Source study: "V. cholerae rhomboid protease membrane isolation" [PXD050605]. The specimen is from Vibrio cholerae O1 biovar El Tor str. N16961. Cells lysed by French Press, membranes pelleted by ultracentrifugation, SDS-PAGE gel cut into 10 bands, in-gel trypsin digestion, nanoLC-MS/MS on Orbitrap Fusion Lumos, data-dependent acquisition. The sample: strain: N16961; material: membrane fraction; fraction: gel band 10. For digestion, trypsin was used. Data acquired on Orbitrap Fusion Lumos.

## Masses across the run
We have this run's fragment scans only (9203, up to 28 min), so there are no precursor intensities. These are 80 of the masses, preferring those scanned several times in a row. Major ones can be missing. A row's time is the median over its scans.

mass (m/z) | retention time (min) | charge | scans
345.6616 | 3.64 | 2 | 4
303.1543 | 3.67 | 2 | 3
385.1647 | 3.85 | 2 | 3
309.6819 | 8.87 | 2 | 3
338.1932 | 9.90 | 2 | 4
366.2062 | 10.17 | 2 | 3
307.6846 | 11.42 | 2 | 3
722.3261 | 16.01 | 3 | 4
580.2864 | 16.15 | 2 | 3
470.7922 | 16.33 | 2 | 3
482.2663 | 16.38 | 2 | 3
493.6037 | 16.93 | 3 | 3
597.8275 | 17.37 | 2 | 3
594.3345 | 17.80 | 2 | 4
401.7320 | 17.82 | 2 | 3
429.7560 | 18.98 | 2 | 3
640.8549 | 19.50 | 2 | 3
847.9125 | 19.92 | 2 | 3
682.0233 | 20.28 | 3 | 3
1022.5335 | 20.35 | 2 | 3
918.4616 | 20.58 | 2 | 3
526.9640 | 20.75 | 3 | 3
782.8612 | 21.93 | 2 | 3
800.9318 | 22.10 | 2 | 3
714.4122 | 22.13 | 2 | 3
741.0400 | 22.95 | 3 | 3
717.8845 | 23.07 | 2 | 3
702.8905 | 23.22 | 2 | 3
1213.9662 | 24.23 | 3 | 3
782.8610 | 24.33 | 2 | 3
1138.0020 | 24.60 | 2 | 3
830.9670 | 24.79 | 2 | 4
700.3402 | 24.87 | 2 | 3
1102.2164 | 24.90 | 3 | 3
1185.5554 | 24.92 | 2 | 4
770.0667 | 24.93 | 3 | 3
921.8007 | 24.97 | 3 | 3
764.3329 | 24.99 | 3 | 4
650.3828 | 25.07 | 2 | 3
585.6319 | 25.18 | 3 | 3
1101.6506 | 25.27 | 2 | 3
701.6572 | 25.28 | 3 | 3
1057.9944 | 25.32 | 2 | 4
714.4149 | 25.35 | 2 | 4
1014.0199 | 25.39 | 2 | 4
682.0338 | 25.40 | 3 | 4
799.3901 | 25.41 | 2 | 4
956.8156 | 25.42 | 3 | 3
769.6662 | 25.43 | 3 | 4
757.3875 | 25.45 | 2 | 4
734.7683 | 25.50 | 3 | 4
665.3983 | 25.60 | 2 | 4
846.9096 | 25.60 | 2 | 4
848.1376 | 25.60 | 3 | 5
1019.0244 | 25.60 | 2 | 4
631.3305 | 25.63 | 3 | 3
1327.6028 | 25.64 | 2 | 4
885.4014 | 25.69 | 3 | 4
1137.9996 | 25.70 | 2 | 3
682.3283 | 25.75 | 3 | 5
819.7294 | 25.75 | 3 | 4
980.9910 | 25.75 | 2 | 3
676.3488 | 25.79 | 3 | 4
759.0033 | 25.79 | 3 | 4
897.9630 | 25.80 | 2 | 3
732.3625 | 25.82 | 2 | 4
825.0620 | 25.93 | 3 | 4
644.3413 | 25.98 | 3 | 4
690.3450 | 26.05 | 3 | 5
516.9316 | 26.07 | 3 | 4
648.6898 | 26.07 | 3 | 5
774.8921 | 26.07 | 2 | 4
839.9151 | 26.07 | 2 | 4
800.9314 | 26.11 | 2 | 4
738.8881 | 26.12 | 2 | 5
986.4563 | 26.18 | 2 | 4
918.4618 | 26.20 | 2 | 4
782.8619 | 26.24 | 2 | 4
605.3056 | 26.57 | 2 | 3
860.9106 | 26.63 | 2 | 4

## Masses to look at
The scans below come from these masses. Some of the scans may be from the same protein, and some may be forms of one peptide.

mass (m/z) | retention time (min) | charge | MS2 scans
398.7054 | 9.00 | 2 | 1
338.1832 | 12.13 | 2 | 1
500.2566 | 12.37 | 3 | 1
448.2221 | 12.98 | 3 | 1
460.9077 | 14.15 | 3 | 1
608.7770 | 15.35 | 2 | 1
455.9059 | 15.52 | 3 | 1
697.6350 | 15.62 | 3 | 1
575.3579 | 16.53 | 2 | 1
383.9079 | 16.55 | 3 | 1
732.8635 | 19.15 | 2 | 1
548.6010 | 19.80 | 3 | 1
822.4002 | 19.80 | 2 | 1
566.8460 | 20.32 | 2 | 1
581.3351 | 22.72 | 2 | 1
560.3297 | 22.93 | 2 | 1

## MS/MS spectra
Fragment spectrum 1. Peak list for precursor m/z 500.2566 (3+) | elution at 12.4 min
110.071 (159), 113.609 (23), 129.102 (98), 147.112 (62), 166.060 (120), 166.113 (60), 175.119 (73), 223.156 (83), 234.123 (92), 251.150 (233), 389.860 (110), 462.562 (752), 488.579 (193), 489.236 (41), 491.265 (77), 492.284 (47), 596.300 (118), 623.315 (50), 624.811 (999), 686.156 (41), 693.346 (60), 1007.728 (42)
Matched peaks: 175.119 is y(1)+, 166.113 is y(2)++, 596.300 is y(10)++, 624.811 is y(11)++, 693.346 is y(12)++, 462.562 is y(12)+++, 251.150 is b(2)+, 223.156 is a(2)+, 110.071 is immonium H
Possible identities: {"IHGC[Carbamidomethyl]TAQLSAERR": "90%"}

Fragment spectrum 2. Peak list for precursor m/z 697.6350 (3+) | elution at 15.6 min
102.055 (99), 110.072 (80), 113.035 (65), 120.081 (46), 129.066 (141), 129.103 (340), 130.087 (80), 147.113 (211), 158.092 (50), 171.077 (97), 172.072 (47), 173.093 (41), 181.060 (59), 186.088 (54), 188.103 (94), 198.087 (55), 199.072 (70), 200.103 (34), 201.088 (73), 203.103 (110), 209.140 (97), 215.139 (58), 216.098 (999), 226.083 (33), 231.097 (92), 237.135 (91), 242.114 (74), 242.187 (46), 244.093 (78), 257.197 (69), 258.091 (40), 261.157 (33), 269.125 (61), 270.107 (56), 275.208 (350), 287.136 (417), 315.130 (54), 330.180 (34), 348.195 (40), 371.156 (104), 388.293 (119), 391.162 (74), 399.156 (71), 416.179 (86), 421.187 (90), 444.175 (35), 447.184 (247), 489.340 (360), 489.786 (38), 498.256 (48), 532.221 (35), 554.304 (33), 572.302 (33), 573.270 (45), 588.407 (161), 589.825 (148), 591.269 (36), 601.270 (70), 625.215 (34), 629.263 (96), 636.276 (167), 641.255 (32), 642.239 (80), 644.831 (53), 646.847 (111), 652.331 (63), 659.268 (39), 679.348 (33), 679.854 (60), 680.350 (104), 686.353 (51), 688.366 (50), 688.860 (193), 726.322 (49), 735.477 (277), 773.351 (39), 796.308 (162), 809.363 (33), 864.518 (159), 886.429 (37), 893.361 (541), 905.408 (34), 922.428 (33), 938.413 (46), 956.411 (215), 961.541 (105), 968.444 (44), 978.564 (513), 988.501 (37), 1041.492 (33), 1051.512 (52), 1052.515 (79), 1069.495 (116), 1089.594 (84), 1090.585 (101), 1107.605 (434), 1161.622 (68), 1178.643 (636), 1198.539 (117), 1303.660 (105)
Matched peaks: 147.113 is y(1)+, 261.157 is y(3)+, 421.187 is y(4)+, 636.276 is y(6)+, 796.308 is y(7)+, 893.361 is y(8)+, 447.184 is y(8)++, 231.097 is b(2)+, 629.263 is b(5)+, 726.322 is b(6)+, 956.411 is b(8)+, 1069.495 is b(9)+, 1198.539 is b(10)+, 129.103 is y(1)-H2O+, 130.087 is y(1)-NH3+, 532.221 is y(5)-NH3+, 809.363 is b(7)-H2O+, 203.103 is a(2)+, 601.270 is a(5)+, 391.162 is int. EFN, 102.055 is immonium E, 110.072 is immonium H, 120.081 is immonium F
Possible identities: {"TEFNHPTEIEPC[Carbamidomethyl]SQC[Carbamidomethyl]GGK": "99%"}
Further peaks fit a co-eluting peptide: TNAENEFVTIKK, charge 2, m/z 697.37; its peaks: 216.098 is b(2)+, 275.208 is y(2)+, 287.136 is b(3)+, 388.293 is y(3)+, 416.179 is b(4)+, 489.340 is y(4)+, 588.407 is y(5)+, 659.268 is b(6)+, 735.477 is y(6)+, 864.518 is y(7)+, 978.564 is y(8)+, 1107.605 is y(9)+, 1178.643 is y(10)+

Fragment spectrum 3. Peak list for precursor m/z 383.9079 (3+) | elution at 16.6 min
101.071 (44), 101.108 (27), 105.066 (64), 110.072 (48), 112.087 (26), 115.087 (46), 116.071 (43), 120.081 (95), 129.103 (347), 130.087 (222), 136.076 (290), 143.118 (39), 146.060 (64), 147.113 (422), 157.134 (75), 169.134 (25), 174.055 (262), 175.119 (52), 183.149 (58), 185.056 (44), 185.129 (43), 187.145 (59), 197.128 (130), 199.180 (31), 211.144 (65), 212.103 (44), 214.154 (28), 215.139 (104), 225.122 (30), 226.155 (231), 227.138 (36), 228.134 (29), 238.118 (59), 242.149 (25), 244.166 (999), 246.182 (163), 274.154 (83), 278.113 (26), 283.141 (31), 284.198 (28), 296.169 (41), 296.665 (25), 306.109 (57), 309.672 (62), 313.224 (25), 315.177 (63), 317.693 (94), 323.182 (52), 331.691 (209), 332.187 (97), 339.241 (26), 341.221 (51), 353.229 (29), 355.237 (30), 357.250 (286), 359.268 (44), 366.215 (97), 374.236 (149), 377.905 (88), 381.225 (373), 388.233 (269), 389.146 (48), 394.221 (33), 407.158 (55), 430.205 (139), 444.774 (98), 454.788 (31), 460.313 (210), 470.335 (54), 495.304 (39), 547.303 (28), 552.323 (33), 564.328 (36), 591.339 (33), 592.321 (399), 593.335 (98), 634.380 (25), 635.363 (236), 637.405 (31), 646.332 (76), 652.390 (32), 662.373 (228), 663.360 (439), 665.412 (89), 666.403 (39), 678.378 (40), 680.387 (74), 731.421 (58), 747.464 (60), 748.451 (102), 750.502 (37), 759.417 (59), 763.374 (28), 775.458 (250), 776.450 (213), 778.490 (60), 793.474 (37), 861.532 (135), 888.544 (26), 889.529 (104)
Matched peaks: 147.113 is y(1)+, 244.166 is y(2)+, 357.250 is y(3)+, 470.335 is y(4)+, 454.788 is y(8)++, 341.221 is y(9)+++, 242.149 is b(2)+, 495.304 is b(4)+, 680.387 is b(6)+, 793.474 is b(7)+, 129.103 is y(1)-H2O+, 130.087 is y(1)-NH3+, 226.155 is y(2)-H2O+, 227.138 is y(2)-NH3+, 339.241 is y(3)-H2O+, 225.122 is b(2)-NH3+, 381.225 is b(3)-NH3+, 591.339 is b(5)-H2O+, 592.321 is b(5)-NH3+, 296.169 is b(5)-H2O++, 296.665 is b(5)-NH3++, 662.373 is b(6)-H2O+, 663.360 is b(6)-NH3+, 331.691 is b(6)-H2O++, 775.458 is b(7)-H2O+, 776.450 is b(7)-NH3+, 388.233 is b(7)-H2O++, 888.544 is b(8)-H2O+, 889.529 is b(8)-NH3+, 444.774 is b(8)-H2O++, 101.071 is a(1)+, 214.154 is a(2)+, 652.390 is a(6)+, 377.905 is parent-H2O+++, 157.134 is int. AI-CO, 183.149 is int. LP-CO, 185.129 is int. AI, 211.144 is int. LP, 212.103 is int. PN, 283.141 is int. PNA, 101.108 is immonium K, 112.087 is immonium R-NH3
Possible identities: {"QLRPNAILPK": "99%"}

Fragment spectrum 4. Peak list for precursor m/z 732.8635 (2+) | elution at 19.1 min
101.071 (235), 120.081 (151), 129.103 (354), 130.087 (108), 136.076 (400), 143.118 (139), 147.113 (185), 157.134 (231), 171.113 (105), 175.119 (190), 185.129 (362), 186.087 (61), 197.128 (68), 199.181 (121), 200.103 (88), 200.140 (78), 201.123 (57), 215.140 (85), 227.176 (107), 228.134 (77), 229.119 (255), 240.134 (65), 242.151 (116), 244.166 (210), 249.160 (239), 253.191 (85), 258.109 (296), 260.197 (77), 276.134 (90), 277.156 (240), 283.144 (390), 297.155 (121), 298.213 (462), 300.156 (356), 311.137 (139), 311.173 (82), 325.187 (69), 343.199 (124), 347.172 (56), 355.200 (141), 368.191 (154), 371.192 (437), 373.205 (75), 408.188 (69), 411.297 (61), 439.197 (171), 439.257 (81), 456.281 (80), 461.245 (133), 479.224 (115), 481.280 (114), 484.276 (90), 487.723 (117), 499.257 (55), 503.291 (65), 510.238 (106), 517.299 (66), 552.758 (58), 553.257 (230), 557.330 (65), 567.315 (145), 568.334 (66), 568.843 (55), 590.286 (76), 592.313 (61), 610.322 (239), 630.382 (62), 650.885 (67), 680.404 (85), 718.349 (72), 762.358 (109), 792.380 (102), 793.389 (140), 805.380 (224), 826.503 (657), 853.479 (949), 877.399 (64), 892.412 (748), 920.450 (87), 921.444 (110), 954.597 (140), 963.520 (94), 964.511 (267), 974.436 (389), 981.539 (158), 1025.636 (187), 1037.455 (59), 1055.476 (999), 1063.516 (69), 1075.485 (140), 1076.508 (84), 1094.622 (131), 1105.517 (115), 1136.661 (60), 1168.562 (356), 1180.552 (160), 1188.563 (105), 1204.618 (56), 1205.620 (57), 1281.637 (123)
Matched peaks: 175.119 is y(1)+, 762.358 is y(6)+, 439.197 is y(7)++, 974.436 is y(8)+, 487.723 is y(8)++, 1075.485 is y(9)+, 1188.563 is y(10)+, 277.156 is b(2)+, 249.160 is a(2)+, 101.071 is immonium Q, 136.076 is immonium Y
Possible identities: {"LYITPDC[Carbamidomethyl]EGQIR": "90%"}
Further peaks fit a co-eluting peptide: YFQAKPVIEQIK, charge 2, m/z 732.42; its peaks: 147.113 is y(1)+, 260.197 is y(2)+, 311.137 is b(2)+, 510.238 is b(4)+, 517.299 is y(4)+, 630.382 is y(5)+, 826.503 is y(7)+, 954.597 is y(8)+, 1025.636 is y(9)+

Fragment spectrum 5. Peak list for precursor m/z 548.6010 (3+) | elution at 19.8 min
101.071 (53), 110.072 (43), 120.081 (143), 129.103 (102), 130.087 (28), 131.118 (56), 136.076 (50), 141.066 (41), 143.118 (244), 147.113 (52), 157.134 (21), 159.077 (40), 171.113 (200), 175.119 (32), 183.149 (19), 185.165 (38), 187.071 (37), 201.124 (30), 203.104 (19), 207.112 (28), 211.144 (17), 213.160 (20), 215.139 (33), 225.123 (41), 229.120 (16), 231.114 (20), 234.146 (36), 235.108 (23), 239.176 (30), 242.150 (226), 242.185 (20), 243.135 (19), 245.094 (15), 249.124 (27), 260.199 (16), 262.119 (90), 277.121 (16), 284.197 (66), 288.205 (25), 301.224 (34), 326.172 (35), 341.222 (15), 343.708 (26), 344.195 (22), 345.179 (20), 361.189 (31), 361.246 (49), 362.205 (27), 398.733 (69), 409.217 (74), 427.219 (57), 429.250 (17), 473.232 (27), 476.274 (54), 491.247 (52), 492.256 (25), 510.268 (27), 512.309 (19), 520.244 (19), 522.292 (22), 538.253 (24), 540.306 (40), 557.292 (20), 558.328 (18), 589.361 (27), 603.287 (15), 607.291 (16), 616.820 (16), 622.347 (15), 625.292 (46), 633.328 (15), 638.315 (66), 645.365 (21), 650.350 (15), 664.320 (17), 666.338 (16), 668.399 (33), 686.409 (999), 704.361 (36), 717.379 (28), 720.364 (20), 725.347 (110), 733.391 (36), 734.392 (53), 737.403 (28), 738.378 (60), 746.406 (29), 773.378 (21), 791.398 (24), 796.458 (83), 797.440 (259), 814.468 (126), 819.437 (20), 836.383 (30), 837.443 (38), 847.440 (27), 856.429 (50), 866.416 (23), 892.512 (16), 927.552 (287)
Matched peaks: 147.113 is y(1)+, 234.146 is y(2)+, 362.205 is y(3)+, 491.247 is y(4)+, 638.315 is y(5)+, 725.347 is y(6)+, 187.071 is b(2)+, 557.292 is b(5)+, 704.361 is b(6)+, 791.398 is b(7)+, 129.103 is y(1)-H2O+, 130.087 is y(1)-NH3+, 344.195 is y(3)-H2O+, 345.179 is y(3)-NH3+, 473.232 is y(4)-H2O+, 836.383 is y(7)-NH3+, 664.320 is y(11)-NH3++, 720.364 is y(12)-H2O++, 773.378 is b(7)-H2O+, 159.077 is a(2)+, 101.071 is immonium Q, 120.081 is immonium F
Possible identities: {"ADLKEFSQSFEQSK": "90%"}
Further peaks fit a co-eluting peptide: AVIQPLDTIK, charge 2, m/z 549.33; its peaks: 171.113 is b(2)+, 260.199 is y(2)+, 284.197 is b(3)+, 361.246 is y(3)+, 476.274 is y(4)+, 686.409 is y(6)+, 814.468 is y(7)+, 927.552 is y(8)+

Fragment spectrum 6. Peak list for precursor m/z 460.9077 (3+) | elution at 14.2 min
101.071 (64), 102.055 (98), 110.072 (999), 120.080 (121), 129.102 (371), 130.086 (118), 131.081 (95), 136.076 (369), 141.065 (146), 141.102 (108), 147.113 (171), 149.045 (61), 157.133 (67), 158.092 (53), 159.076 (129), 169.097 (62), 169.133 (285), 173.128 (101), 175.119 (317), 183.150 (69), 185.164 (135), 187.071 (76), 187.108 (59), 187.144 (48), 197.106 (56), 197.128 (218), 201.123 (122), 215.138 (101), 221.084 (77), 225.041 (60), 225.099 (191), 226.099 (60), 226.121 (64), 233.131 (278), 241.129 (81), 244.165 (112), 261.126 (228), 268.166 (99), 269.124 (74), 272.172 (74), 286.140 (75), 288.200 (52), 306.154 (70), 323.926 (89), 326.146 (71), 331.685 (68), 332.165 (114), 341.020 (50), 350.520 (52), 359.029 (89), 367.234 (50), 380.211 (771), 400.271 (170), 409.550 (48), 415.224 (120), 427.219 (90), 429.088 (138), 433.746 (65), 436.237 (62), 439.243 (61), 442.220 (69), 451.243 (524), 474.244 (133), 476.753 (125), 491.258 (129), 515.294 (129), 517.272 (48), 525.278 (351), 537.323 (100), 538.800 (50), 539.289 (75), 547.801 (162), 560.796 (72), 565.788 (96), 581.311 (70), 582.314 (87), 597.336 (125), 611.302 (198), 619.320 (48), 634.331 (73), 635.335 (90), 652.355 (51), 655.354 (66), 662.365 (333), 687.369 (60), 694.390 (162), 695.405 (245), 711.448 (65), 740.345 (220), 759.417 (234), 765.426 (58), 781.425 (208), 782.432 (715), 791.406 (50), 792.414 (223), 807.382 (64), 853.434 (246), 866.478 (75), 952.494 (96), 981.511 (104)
Matched peaks: 175.119 is y(1)+, 474.244 is y(4)+, 611.302 is y(5)+, 306.154 is y(5)++, 740.345 is y(6)+, 853.434 is y(7)+, 427.219 is y(7)++, 952.494 is y(8)+, 476.753 is y(8)++, 525.278 is y(9)++, 350.520 is y(9)+++, 560.796 is y(10)++, 261.126 is b(2)+, 332.165 is b(3)+, 158.092 is y(1)-NH3+, 197.128 is b(2)-CH4SO+, 268.166 is b(3)-CH4SO+, 233.131 is a(2)+, 101.071 is immonium Q, 102.055 is immonium E, 110.072 is immonium H
Possible identities: {"M[Oxidation]LAPVIEHNQGR": "99%"}

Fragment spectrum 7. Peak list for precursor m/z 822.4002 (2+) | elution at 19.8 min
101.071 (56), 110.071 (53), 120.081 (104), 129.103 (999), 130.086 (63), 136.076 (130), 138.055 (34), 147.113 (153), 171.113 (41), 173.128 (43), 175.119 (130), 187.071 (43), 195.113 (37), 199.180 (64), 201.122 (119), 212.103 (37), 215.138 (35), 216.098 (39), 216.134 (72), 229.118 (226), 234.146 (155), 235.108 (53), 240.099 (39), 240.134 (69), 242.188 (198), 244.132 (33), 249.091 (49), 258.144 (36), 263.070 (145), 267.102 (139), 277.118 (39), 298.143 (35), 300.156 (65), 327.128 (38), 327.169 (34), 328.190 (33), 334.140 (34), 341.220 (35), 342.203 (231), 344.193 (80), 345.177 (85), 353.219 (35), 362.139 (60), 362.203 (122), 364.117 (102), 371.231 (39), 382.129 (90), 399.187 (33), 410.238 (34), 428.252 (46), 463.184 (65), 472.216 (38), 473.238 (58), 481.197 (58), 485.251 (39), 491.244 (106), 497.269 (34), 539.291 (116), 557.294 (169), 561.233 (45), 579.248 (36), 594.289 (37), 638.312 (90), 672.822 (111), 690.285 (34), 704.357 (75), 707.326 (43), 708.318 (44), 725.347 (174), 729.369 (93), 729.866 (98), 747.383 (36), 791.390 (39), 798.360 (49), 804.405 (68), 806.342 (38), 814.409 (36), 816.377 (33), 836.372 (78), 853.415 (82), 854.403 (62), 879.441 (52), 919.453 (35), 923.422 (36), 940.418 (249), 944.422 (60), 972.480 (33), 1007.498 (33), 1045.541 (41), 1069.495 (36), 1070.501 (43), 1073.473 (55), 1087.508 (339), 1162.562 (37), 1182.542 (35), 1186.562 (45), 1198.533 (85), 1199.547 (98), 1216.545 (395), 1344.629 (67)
The same neutral mass as scan 5, in a different charge state and at about the same time. The peaks in common include that scan's b(6)+, b(7)+, y(1)+, y(2)+, y(3)+, y(4)+, y(5)+ and y(6)+.
Matched peaks: 147.113 is y(1)+, 234.146 is y(2)+, 362.203 is y(3)+, 491.244 is y(4)+, 638.312 is y(5)+, 725.347 is y(6)+, 853.415 is y(7)+, 940.418 is y(8)+, 1087.508 is y(9)+, 1216.545 is y(10)+, 1344.629 is y(11)+, 672.822 is y(11)++, 729.369 is y(12)++, 187.071 is b(2)+, 300.156 is b(3)+, 428.252 is b(4)+, 557.294 is b(5)+, 704.357 is b(6)+, 791.390 is b(7)+, 919.453 is b(8)+, 129.103 is y(1)-H2O+, 130.086 is y(1)-NH3+, 216.134 is y(2)-H2O+, 344.193 is y(3)-H2O+, 345.177 is y(3)-NH3+, 473.238 is y(4)-H2O+, 707.326 is y(6)-H2O+, 708.318 is y(6)-NH3+, 836.372 is y(7)-NH3+, 923.422 is y(8)-NH3+, 1069.495 is y(9)-H2O+, 1198.533 is y(10)-H2O+, 410.238 is b(4)-H2O+, 539.291 is b(5)-H2O+, 201.122 is int. DL-CO, 216.098 is int. SQ, 229.118 is int. DL, 235.108 is int. FS, 240.134 is int. KE-H2O, 242.188 is int. LK, 258.144 is int. KE, 277.118 is int. EF, 353.219 is int. LKE-H2O, 371.231 is int. LKE, 101.071 is immonium Q, 120.081 is immonium F, 729.866 is y(12)++ isotope, 1070.501 is y(9)-H2O+ isotope
Possible identities: {"ADLKEFSQSFEQSK": "99%"}

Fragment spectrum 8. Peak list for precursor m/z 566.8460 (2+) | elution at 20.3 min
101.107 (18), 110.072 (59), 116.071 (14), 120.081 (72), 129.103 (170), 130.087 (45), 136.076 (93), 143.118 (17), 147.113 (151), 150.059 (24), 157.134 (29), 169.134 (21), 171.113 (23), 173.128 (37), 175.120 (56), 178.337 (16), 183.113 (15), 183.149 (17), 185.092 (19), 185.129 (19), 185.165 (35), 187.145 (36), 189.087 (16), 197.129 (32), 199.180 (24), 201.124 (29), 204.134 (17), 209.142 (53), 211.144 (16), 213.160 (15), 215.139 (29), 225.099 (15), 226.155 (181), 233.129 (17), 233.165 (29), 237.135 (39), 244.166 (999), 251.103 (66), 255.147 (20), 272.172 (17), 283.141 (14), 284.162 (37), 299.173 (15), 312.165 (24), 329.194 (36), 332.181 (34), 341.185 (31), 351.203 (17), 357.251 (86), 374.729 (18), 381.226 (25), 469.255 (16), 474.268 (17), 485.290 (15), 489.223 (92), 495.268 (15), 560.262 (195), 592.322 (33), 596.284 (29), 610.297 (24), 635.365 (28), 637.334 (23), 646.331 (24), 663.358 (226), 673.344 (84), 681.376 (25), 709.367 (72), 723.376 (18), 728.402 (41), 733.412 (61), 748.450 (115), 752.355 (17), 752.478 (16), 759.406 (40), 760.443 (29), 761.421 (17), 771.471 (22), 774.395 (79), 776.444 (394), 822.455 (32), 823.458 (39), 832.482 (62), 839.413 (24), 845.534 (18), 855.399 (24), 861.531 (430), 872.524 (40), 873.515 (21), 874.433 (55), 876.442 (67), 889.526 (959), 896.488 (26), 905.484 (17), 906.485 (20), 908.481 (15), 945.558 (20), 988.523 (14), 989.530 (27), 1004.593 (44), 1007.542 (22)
Relative to scan 3, the neutral mass is about 17.02 Da lighter. The peaks in common include that scan's y(1)+, y(2)+ and y(3)+. Shifted by that mass: that scan's b(6)+ to 663.358, b(7)+ to 776.444.
Matched peaks: 147.113 is y(1)+, 244.166 is y(2)+, 357.251 is y(3)+, 381.226 is b(3)+, 592.322 is b(5)+, 663.358 is b(6)+, 332.181 is b(6)++, 776.444 is b(7)+, 889.526 is b(8)+, 129.103 is y(1)-H2O+, 130.087 is y(1)-NH3+, 226.155 is y(2)-H2O+, 646.331 is b(6)-NH3+, 197.129 is a(2)+, 635.365 is a(6)+, 748.450 is a(7)+, 861.531 is a(8)+, 157.134 is int. AI-CO, 183.149 is int. LP-CO, 185.129 is int. AI, 211.144 is int. LP, 283.141 is int. PNA, 299.173 is int. NAI, 101.107 is immonium K
Possible identities: {"[Gln->pyro-Glu]-QLRPNAILPK": "99%"}
Further peaks fit a co-eluting peptide: VTSHNGLLTTLAC[Carbamidomethyl]GPR, charge 3, m/z 566.30; its peaks: 175.120 is y(1)+, 201.124 is b(2)+, 272.172 is y(2)+, 329.194 is y(3)+, 489.223 is y(4)+, 560.262 is y(5)+, 596.284 is b(6)+, 673.344 is y(6)+, 709.367 is b(7)+, 774.395 is y(7)+, 822.455 is b(8)+, 988.523 is y(9)+

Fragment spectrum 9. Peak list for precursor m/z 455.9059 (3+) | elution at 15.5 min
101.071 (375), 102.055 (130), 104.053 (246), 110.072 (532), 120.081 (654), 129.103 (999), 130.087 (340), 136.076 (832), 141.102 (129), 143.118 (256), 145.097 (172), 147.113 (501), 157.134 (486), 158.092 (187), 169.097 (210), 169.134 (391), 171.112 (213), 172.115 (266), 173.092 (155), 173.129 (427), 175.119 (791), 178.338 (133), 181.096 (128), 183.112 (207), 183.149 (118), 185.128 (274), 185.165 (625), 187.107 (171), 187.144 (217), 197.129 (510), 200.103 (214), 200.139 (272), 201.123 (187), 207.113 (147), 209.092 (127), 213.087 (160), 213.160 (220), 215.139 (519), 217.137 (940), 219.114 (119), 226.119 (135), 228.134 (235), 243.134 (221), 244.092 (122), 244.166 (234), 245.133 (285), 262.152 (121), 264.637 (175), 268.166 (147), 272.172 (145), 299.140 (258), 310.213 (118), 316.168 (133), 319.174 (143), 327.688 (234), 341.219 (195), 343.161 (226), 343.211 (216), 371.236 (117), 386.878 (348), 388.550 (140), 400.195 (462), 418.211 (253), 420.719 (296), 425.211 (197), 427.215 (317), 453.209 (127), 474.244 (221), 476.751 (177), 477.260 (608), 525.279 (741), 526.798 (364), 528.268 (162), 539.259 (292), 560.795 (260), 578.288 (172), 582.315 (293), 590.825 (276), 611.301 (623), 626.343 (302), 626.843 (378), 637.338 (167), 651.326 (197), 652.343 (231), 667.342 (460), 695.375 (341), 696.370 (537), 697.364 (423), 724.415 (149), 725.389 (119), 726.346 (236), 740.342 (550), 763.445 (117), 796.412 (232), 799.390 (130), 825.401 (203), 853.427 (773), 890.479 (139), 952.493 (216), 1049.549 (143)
Matched peaks: 175.119 is y(1)+, 474.244 is y(4)+, 611.301 is y(5)+, 740.342 is y(6)+, 853.427 is y(7)+, 427.215 is y(7)++, 952.493 is y(8)+, 476.751 is y(8)++, 1049.549 is y(9)+, 525.279 is y(9)++, 560.795 is y(10)++, 245.133 is b(2)+, 316.168 is b(3)+, 158.092 is y(1)-NH3+, 418.211 is y(7)-H2O++, 217.137 is a(2)+, 268.166 is int. APV, 310.213 is int. PVI, 101.071 is immonium Q, 102.055 is immonium E, 104.053 is immonium M, 110.072 is immonium H
Possible identities: {"MLAPVIEHNQGR selected as M+1": "90%"}

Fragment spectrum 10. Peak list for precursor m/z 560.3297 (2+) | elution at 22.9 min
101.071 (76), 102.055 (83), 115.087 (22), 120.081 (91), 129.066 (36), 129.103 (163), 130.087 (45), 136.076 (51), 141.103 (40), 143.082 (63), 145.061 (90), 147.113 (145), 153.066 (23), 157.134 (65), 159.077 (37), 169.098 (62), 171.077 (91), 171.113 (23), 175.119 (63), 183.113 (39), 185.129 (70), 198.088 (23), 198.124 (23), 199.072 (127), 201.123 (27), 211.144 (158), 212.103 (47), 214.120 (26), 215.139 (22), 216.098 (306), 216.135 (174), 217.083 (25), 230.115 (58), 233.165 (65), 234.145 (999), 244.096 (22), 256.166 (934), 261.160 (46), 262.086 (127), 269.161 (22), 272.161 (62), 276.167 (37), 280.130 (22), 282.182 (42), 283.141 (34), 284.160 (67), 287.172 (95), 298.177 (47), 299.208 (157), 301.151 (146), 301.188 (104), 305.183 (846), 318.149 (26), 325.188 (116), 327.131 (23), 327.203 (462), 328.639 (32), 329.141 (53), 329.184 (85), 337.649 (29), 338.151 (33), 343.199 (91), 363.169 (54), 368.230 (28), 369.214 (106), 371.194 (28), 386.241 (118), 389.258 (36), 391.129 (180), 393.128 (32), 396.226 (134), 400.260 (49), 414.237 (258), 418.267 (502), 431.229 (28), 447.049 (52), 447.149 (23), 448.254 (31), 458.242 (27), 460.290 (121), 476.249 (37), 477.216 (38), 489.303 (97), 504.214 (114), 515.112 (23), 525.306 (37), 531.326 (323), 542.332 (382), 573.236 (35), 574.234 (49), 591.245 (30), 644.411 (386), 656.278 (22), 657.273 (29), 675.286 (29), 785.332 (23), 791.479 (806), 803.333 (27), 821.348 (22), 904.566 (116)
Matched peaks: 175.119 is y(1)+, 276.167 is y(2)+, 460.290 is y(4)+, 531.326 is y(5)+, 644.411 is y(6)+, 791.479 is y(7)+, 904.566 is y(8)+, 145.061 is b(2)+, 216.098 is b(3)+, 329.184 is b(4)+, 476.249 is b(5)+, 198.088 is b(3)-H2O+, 458.242 is b(5)-H2O+, 301.188 is a(4)+, 448.254 is a(5)+, 256.166 is int. LAA, 120.081 is immonium F
Possible identities: {"SGAIFLAALTR": "99%"}

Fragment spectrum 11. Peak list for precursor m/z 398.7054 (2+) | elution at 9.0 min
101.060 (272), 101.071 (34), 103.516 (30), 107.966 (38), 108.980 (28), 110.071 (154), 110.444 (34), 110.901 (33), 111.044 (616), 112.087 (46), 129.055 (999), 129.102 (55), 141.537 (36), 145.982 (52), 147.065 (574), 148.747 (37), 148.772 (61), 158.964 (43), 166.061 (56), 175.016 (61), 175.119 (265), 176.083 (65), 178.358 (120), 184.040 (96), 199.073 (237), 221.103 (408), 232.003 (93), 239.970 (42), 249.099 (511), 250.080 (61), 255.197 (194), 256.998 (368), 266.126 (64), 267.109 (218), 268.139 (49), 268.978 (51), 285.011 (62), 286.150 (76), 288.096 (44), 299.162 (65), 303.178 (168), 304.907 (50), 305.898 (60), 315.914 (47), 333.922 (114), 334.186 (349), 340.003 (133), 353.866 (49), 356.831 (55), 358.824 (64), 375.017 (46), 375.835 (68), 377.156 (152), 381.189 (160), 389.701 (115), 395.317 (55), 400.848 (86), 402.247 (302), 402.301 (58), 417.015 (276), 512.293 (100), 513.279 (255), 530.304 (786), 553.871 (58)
Matched peaks: nothing assigned
Possible identities: no reliable match

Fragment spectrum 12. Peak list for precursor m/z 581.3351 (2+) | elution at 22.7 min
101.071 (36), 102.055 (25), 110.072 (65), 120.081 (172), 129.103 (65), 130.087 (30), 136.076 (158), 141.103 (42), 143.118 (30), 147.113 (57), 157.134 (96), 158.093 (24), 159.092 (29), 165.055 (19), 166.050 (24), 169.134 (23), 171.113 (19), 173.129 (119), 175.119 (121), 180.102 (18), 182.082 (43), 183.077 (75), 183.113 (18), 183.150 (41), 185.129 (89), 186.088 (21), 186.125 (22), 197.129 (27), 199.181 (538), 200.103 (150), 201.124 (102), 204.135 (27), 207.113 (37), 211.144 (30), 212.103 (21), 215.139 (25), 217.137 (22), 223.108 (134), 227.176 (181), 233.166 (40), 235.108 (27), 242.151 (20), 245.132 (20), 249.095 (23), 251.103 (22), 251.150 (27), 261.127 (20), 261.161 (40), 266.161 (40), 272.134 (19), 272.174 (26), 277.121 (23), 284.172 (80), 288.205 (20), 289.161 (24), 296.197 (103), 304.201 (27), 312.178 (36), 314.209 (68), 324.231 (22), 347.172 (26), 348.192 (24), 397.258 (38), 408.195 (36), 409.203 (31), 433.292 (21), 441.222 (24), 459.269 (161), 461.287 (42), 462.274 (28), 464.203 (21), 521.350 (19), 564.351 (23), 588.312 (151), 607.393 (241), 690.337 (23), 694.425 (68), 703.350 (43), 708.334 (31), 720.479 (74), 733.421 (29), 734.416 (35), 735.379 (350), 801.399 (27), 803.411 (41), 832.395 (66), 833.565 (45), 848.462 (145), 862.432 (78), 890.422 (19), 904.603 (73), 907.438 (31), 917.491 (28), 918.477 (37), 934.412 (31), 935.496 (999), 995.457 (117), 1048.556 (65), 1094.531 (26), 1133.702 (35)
Matched peaks: 175.119 is y(1)+, 289.161 is y(2)+, 459.269 is y(4)+, 588.312 is y(5)+, 735.379 is y(6)+, 848.462 is y(7)+, 935.496 is y(8)+, 227.176 is b(2)+, 314.209 is b(3)+, 158.093 is y(1)-NH3+, 272.134 is y(2)-NH3+, 917.491 is y(8)-H2O+, 918.477 is y(8)-NH3+, 296.197 is b(3)-H2O+, 199.181 is a(2)+, 143.118 is int. GI-CO, 171.113 is int. GI, 173.129 is int. IS-CO, 183.113 is int. IS-H2O, 201.124 is int. IS, 233.166 is int. LF-CO, 261.161 is int. LF, 277.121 is int. FE, 348.192 is int. SLF, 102.055 is immonium E, 120.081 is immonium F
Possible identities: {"LISLFEGINR": "99%"}
Further peaks fit a co-eluting peptide: AQFLM[Oxidation]TQALLPLLHK, charge 3, m/z 580.67; its peaks: 147.113 is y(1)+, 200.103 is b(2)+, 284.172 is y(2)+, 347.172 is b(3)+, 397.258 is y(3)+, 607.393 is y(5)+, 720.479 is y(6)+, 833.565 is y(7)+, 904.603 is y(8)+, 907.438 is b(8)+, 1133.702 is y(10)+

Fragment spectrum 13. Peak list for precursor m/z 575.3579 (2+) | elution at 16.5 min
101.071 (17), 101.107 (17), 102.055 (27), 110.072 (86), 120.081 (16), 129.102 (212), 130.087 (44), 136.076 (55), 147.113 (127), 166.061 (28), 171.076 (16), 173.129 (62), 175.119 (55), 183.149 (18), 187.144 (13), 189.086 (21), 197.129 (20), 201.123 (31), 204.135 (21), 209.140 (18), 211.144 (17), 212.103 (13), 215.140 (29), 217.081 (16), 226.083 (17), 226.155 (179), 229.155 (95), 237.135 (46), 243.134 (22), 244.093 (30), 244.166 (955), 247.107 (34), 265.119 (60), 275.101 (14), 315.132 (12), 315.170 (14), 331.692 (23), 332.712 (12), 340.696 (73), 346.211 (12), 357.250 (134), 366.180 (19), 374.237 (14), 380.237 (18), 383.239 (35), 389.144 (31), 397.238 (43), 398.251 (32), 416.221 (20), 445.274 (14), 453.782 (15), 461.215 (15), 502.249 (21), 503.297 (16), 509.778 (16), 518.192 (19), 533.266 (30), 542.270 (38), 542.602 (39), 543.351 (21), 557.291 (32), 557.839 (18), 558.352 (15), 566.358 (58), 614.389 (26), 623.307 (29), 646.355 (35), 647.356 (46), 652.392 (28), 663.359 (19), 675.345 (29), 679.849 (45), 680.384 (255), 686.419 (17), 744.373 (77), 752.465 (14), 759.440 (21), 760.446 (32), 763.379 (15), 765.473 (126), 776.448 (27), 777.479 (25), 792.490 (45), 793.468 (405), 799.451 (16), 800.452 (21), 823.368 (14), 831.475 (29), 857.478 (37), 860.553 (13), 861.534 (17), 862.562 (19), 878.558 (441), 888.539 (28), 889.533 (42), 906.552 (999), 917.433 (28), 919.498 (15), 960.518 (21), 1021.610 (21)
The same neutral mass as scan 3, in a different charge state and at about the same time. Shared peaks include scan 3's b(6)+, b(7)+, y(1)+, y(2)+ and y(3)+.
Matched peaks: 147.113 is y(1)+, 244.166 is y(2)+, 357.250 is y(3)+, 752.465 is y(7)+, 398.251 is b(3)+, 680.384 is b(6)+, 340.696 is b(6)++, 793.468 is b(7)+, 397.238 is b(7)++, 906.552 is b(8)+, 453.782 is b(8)++, 129.102 is y(1)-H2O+, 130.087 is y(1)-NH3+, 226.155 is y(2)-H2O+, 380.237 is b(3)-H2O+, 663.359 is b(6)-NH3+, 331.692 is b(6)-H2O++, 776.448 is b(7)-NH3+, 888.539 is b(8)-H2O+, 889.533 is b(8)-NH3+, 101.071 is a(1)+, 652.392 is a(6)+, 765.473 is a(7)+, 878.558 is a(8)+, 566.358 is parent-H2O++, 183.149 is int. LP-CO, 211.144 is int. LP, 212.103 is int. PN, 101.107 is immonium K
Possible identities: {"QLRPNAILPK": "99%"}

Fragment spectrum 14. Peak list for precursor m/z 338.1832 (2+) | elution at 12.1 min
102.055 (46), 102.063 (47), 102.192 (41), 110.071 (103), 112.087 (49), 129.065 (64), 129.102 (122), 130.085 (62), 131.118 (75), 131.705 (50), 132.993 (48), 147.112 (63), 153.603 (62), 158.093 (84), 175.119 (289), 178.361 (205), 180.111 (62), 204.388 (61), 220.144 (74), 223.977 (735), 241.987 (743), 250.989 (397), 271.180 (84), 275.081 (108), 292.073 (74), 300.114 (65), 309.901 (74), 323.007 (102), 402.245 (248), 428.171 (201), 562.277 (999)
Matched peaks: nothing assigned
Possible identities: none found

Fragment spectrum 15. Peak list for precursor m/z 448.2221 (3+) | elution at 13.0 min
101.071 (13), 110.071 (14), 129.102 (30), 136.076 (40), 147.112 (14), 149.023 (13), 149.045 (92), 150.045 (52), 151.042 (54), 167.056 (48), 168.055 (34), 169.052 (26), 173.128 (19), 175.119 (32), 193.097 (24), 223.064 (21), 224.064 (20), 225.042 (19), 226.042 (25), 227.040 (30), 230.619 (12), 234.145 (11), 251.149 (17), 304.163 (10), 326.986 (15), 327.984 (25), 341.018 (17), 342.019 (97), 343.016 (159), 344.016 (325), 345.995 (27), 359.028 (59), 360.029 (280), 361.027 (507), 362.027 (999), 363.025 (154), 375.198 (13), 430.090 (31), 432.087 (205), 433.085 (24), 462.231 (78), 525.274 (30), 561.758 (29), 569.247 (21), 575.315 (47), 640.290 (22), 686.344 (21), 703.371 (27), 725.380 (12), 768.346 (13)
Matched peaks: 175.119 is y(1)+, 304.163 is y(2)+, 375.198 is y(3)+, 462.231 is y(4)+, 575.315 is y(5)+, 703.371 is y(6)+, 251.149 is b(2)+, 569.247 is b(5)+, 640.290 is b(6)+, 768.346 is b(7)+, 686.344 is y(6)-NH3+, 101.071 is immonium Q, 110.071 is immonium H
Possible identities: {"IHGC[Carbamidomethyl]TAQLSAER": "90%"}

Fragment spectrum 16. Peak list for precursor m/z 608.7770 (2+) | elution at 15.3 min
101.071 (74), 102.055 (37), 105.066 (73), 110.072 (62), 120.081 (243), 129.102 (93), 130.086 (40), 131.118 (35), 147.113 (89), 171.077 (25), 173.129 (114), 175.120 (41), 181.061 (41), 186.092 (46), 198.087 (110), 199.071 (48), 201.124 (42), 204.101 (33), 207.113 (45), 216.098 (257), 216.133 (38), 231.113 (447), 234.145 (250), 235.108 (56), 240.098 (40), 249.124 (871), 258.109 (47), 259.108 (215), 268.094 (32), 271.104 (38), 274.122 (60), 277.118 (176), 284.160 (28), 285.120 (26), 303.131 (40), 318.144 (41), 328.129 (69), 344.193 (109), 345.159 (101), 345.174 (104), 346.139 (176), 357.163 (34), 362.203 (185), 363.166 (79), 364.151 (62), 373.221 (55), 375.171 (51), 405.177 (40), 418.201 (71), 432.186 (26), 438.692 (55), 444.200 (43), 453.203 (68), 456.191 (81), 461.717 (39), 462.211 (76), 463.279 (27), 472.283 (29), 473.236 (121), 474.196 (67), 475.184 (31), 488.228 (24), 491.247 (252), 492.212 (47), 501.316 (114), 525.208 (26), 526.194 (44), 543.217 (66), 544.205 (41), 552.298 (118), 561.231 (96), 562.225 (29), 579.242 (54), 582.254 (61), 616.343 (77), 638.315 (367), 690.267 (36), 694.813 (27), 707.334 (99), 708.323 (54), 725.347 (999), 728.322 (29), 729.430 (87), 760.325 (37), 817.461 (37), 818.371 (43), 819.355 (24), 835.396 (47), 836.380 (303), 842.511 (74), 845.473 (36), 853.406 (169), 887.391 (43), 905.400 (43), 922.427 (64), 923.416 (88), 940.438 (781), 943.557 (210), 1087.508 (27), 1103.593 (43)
Relative to scan 5, this peptide measures about 427.24 Da lighter. Shared peaks include that scan's y(1)+, y(2)+, y(3)+, y(4)+, y(5)+ and y(6)+. Shifted by that mass: that scan's b(6)+ to 277.118 (b(2)+ here), b(7)+ to 364.151 (b(3)+ here).
Matched peaks: 147.113 is y(1)+, 234.145 is y(2)+, 362.203 is y(3)+, 491.247 is y(4)+, 638.315 is y(5)+, 725.347 is y(6)+, 853.406 is y(7)+, 940.438 is y(8)+, 1087.508 is y(9)+, 277.118 is b(2)+, 364.151 is b(3)+, 492.212 is b(4)+, 579.242 is b(5)+, 129.102 is y(1)-H2O+, 130.086 is y(1)-NH3+, 216.133 is y(2)-H2O+, 344.193 is y(3)-H2O+, 345.174 is y(3)-NH3+, 473.236 is y(4)-H2O+, 707.334 is y(6)-H2O+, 708.323 is y(6)-NH3+, 835.396 is y(7)-H2O+, 836.380 is y(7)-NH3+, 418.201 is y(7)-H2O++, 922.427 is y(8)-H2O+, 923.416 is y(8)-NH3+, 461.717 is y(8)-H2O++, 462.211 is y(8)-NH3++, 259.108 is b(2)-H2O+, 346.139 is b(3)-H2O+, 474.196 is b(4)-H2O+, 475.184 is b(4)-NH3+, 561.231 is b(5)-H2O+, 102.055 is a(1)+, 249.124 is a(2)+, 198.087 is int. SQ-H2O, 207.113 is int. FS-CO, 216.098 is int. SQ, 235.108 is int. FS, 240.098 is int. EQ-H2O, 258.109 is int. EQ, 285.120 is int. SQS-H2O, 303.131 is int. SQS, 345.159 is int. FSQ-H2O, 363.166 is int. FSQ, 405.177 is int. FEQ, 101.071 is immonium Q, 120.081 is immonium F
Possible identities: {"EFSQSFEQSK": "99%"}

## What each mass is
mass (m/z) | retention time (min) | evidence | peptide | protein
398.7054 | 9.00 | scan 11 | not assigned | -
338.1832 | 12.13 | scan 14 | not assigned | -
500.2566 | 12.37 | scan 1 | IHGC[Carbamidomethyl]TAQLSAERR | OsmC/Ohr family protein (Q9KLA8)
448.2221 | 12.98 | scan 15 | IHGC[Carbamidomethyl]TAQLSAER | OsmC/Ohr family protein (Q9KLA8)
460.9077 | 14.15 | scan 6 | M[Oxidation]LAPVIEHNQGR | ATP-dependent DNA helicase YoaA (Q9KQK8)
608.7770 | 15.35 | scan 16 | EFSQSFEQSK | Zinc ribbon-containing protein (Q9KTE5)
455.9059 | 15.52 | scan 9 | MLAPVIEHNQGR selected as M+1 | ATP-dependent DNA helicase YoaA (Q9KQK8)
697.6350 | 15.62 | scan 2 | TEFNHPTEIEPC[Carbamidomethyl]SQC[Carbamidomethyl]GGK | Zinc ribbon-containing protein (Q9KTE5)
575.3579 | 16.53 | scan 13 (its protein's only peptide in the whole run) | QLRPNAILPK | rpmI (rests on one peptide)
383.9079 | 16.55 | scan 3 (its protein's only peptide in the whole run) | QLRPNAILPK | rpmI (rests on one peptide)
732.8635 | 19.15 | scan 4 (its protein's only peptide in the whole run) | LYITPDC[Carbamidomethyl]EGQIR | N-acetyltransferase domain-containing protein (Q9KNJ8) (rests on one peptide)
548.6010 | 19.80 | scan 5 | ADLKEFSQSFEQSK | Zinc ribbon-containing protein (Q9KTE5)
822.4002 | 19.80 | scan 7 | ADLKEFSQSFEQSK | Zinc ribbon-containing protein (Q9KTE5)
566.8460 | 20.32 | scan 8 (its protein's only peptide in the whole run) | [Gln->pyro-Glu]-QLRPNAILPK | rpmI (rests on one peptide)
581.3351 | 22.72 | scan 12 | LISLFEGINR | ClpB protein (Q9KN49)
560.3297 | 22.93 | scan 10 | SGAIFLAALTR | ClpB protein (Q9KN49)

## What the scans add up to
- Scans 1 and 15: 2 peptides of OsmC/Ohr family protein (VC_A0838, Q9KLA8). These scans cover residues 63-75 of its 134 residues.
- Scans 2, 5, 7 and 16: 3 peptides of Zinc ribbon-containing protein (VC_0957, Q9KTE5). These scans cover residues 57-70 and 130-147 of its 156 residues.
- Scans 10 and 12: 2 peptides of ClpB protein (VC_A0116, Q9KN49). These scans cover residues 113-123 and 132-141 of its 869 residues.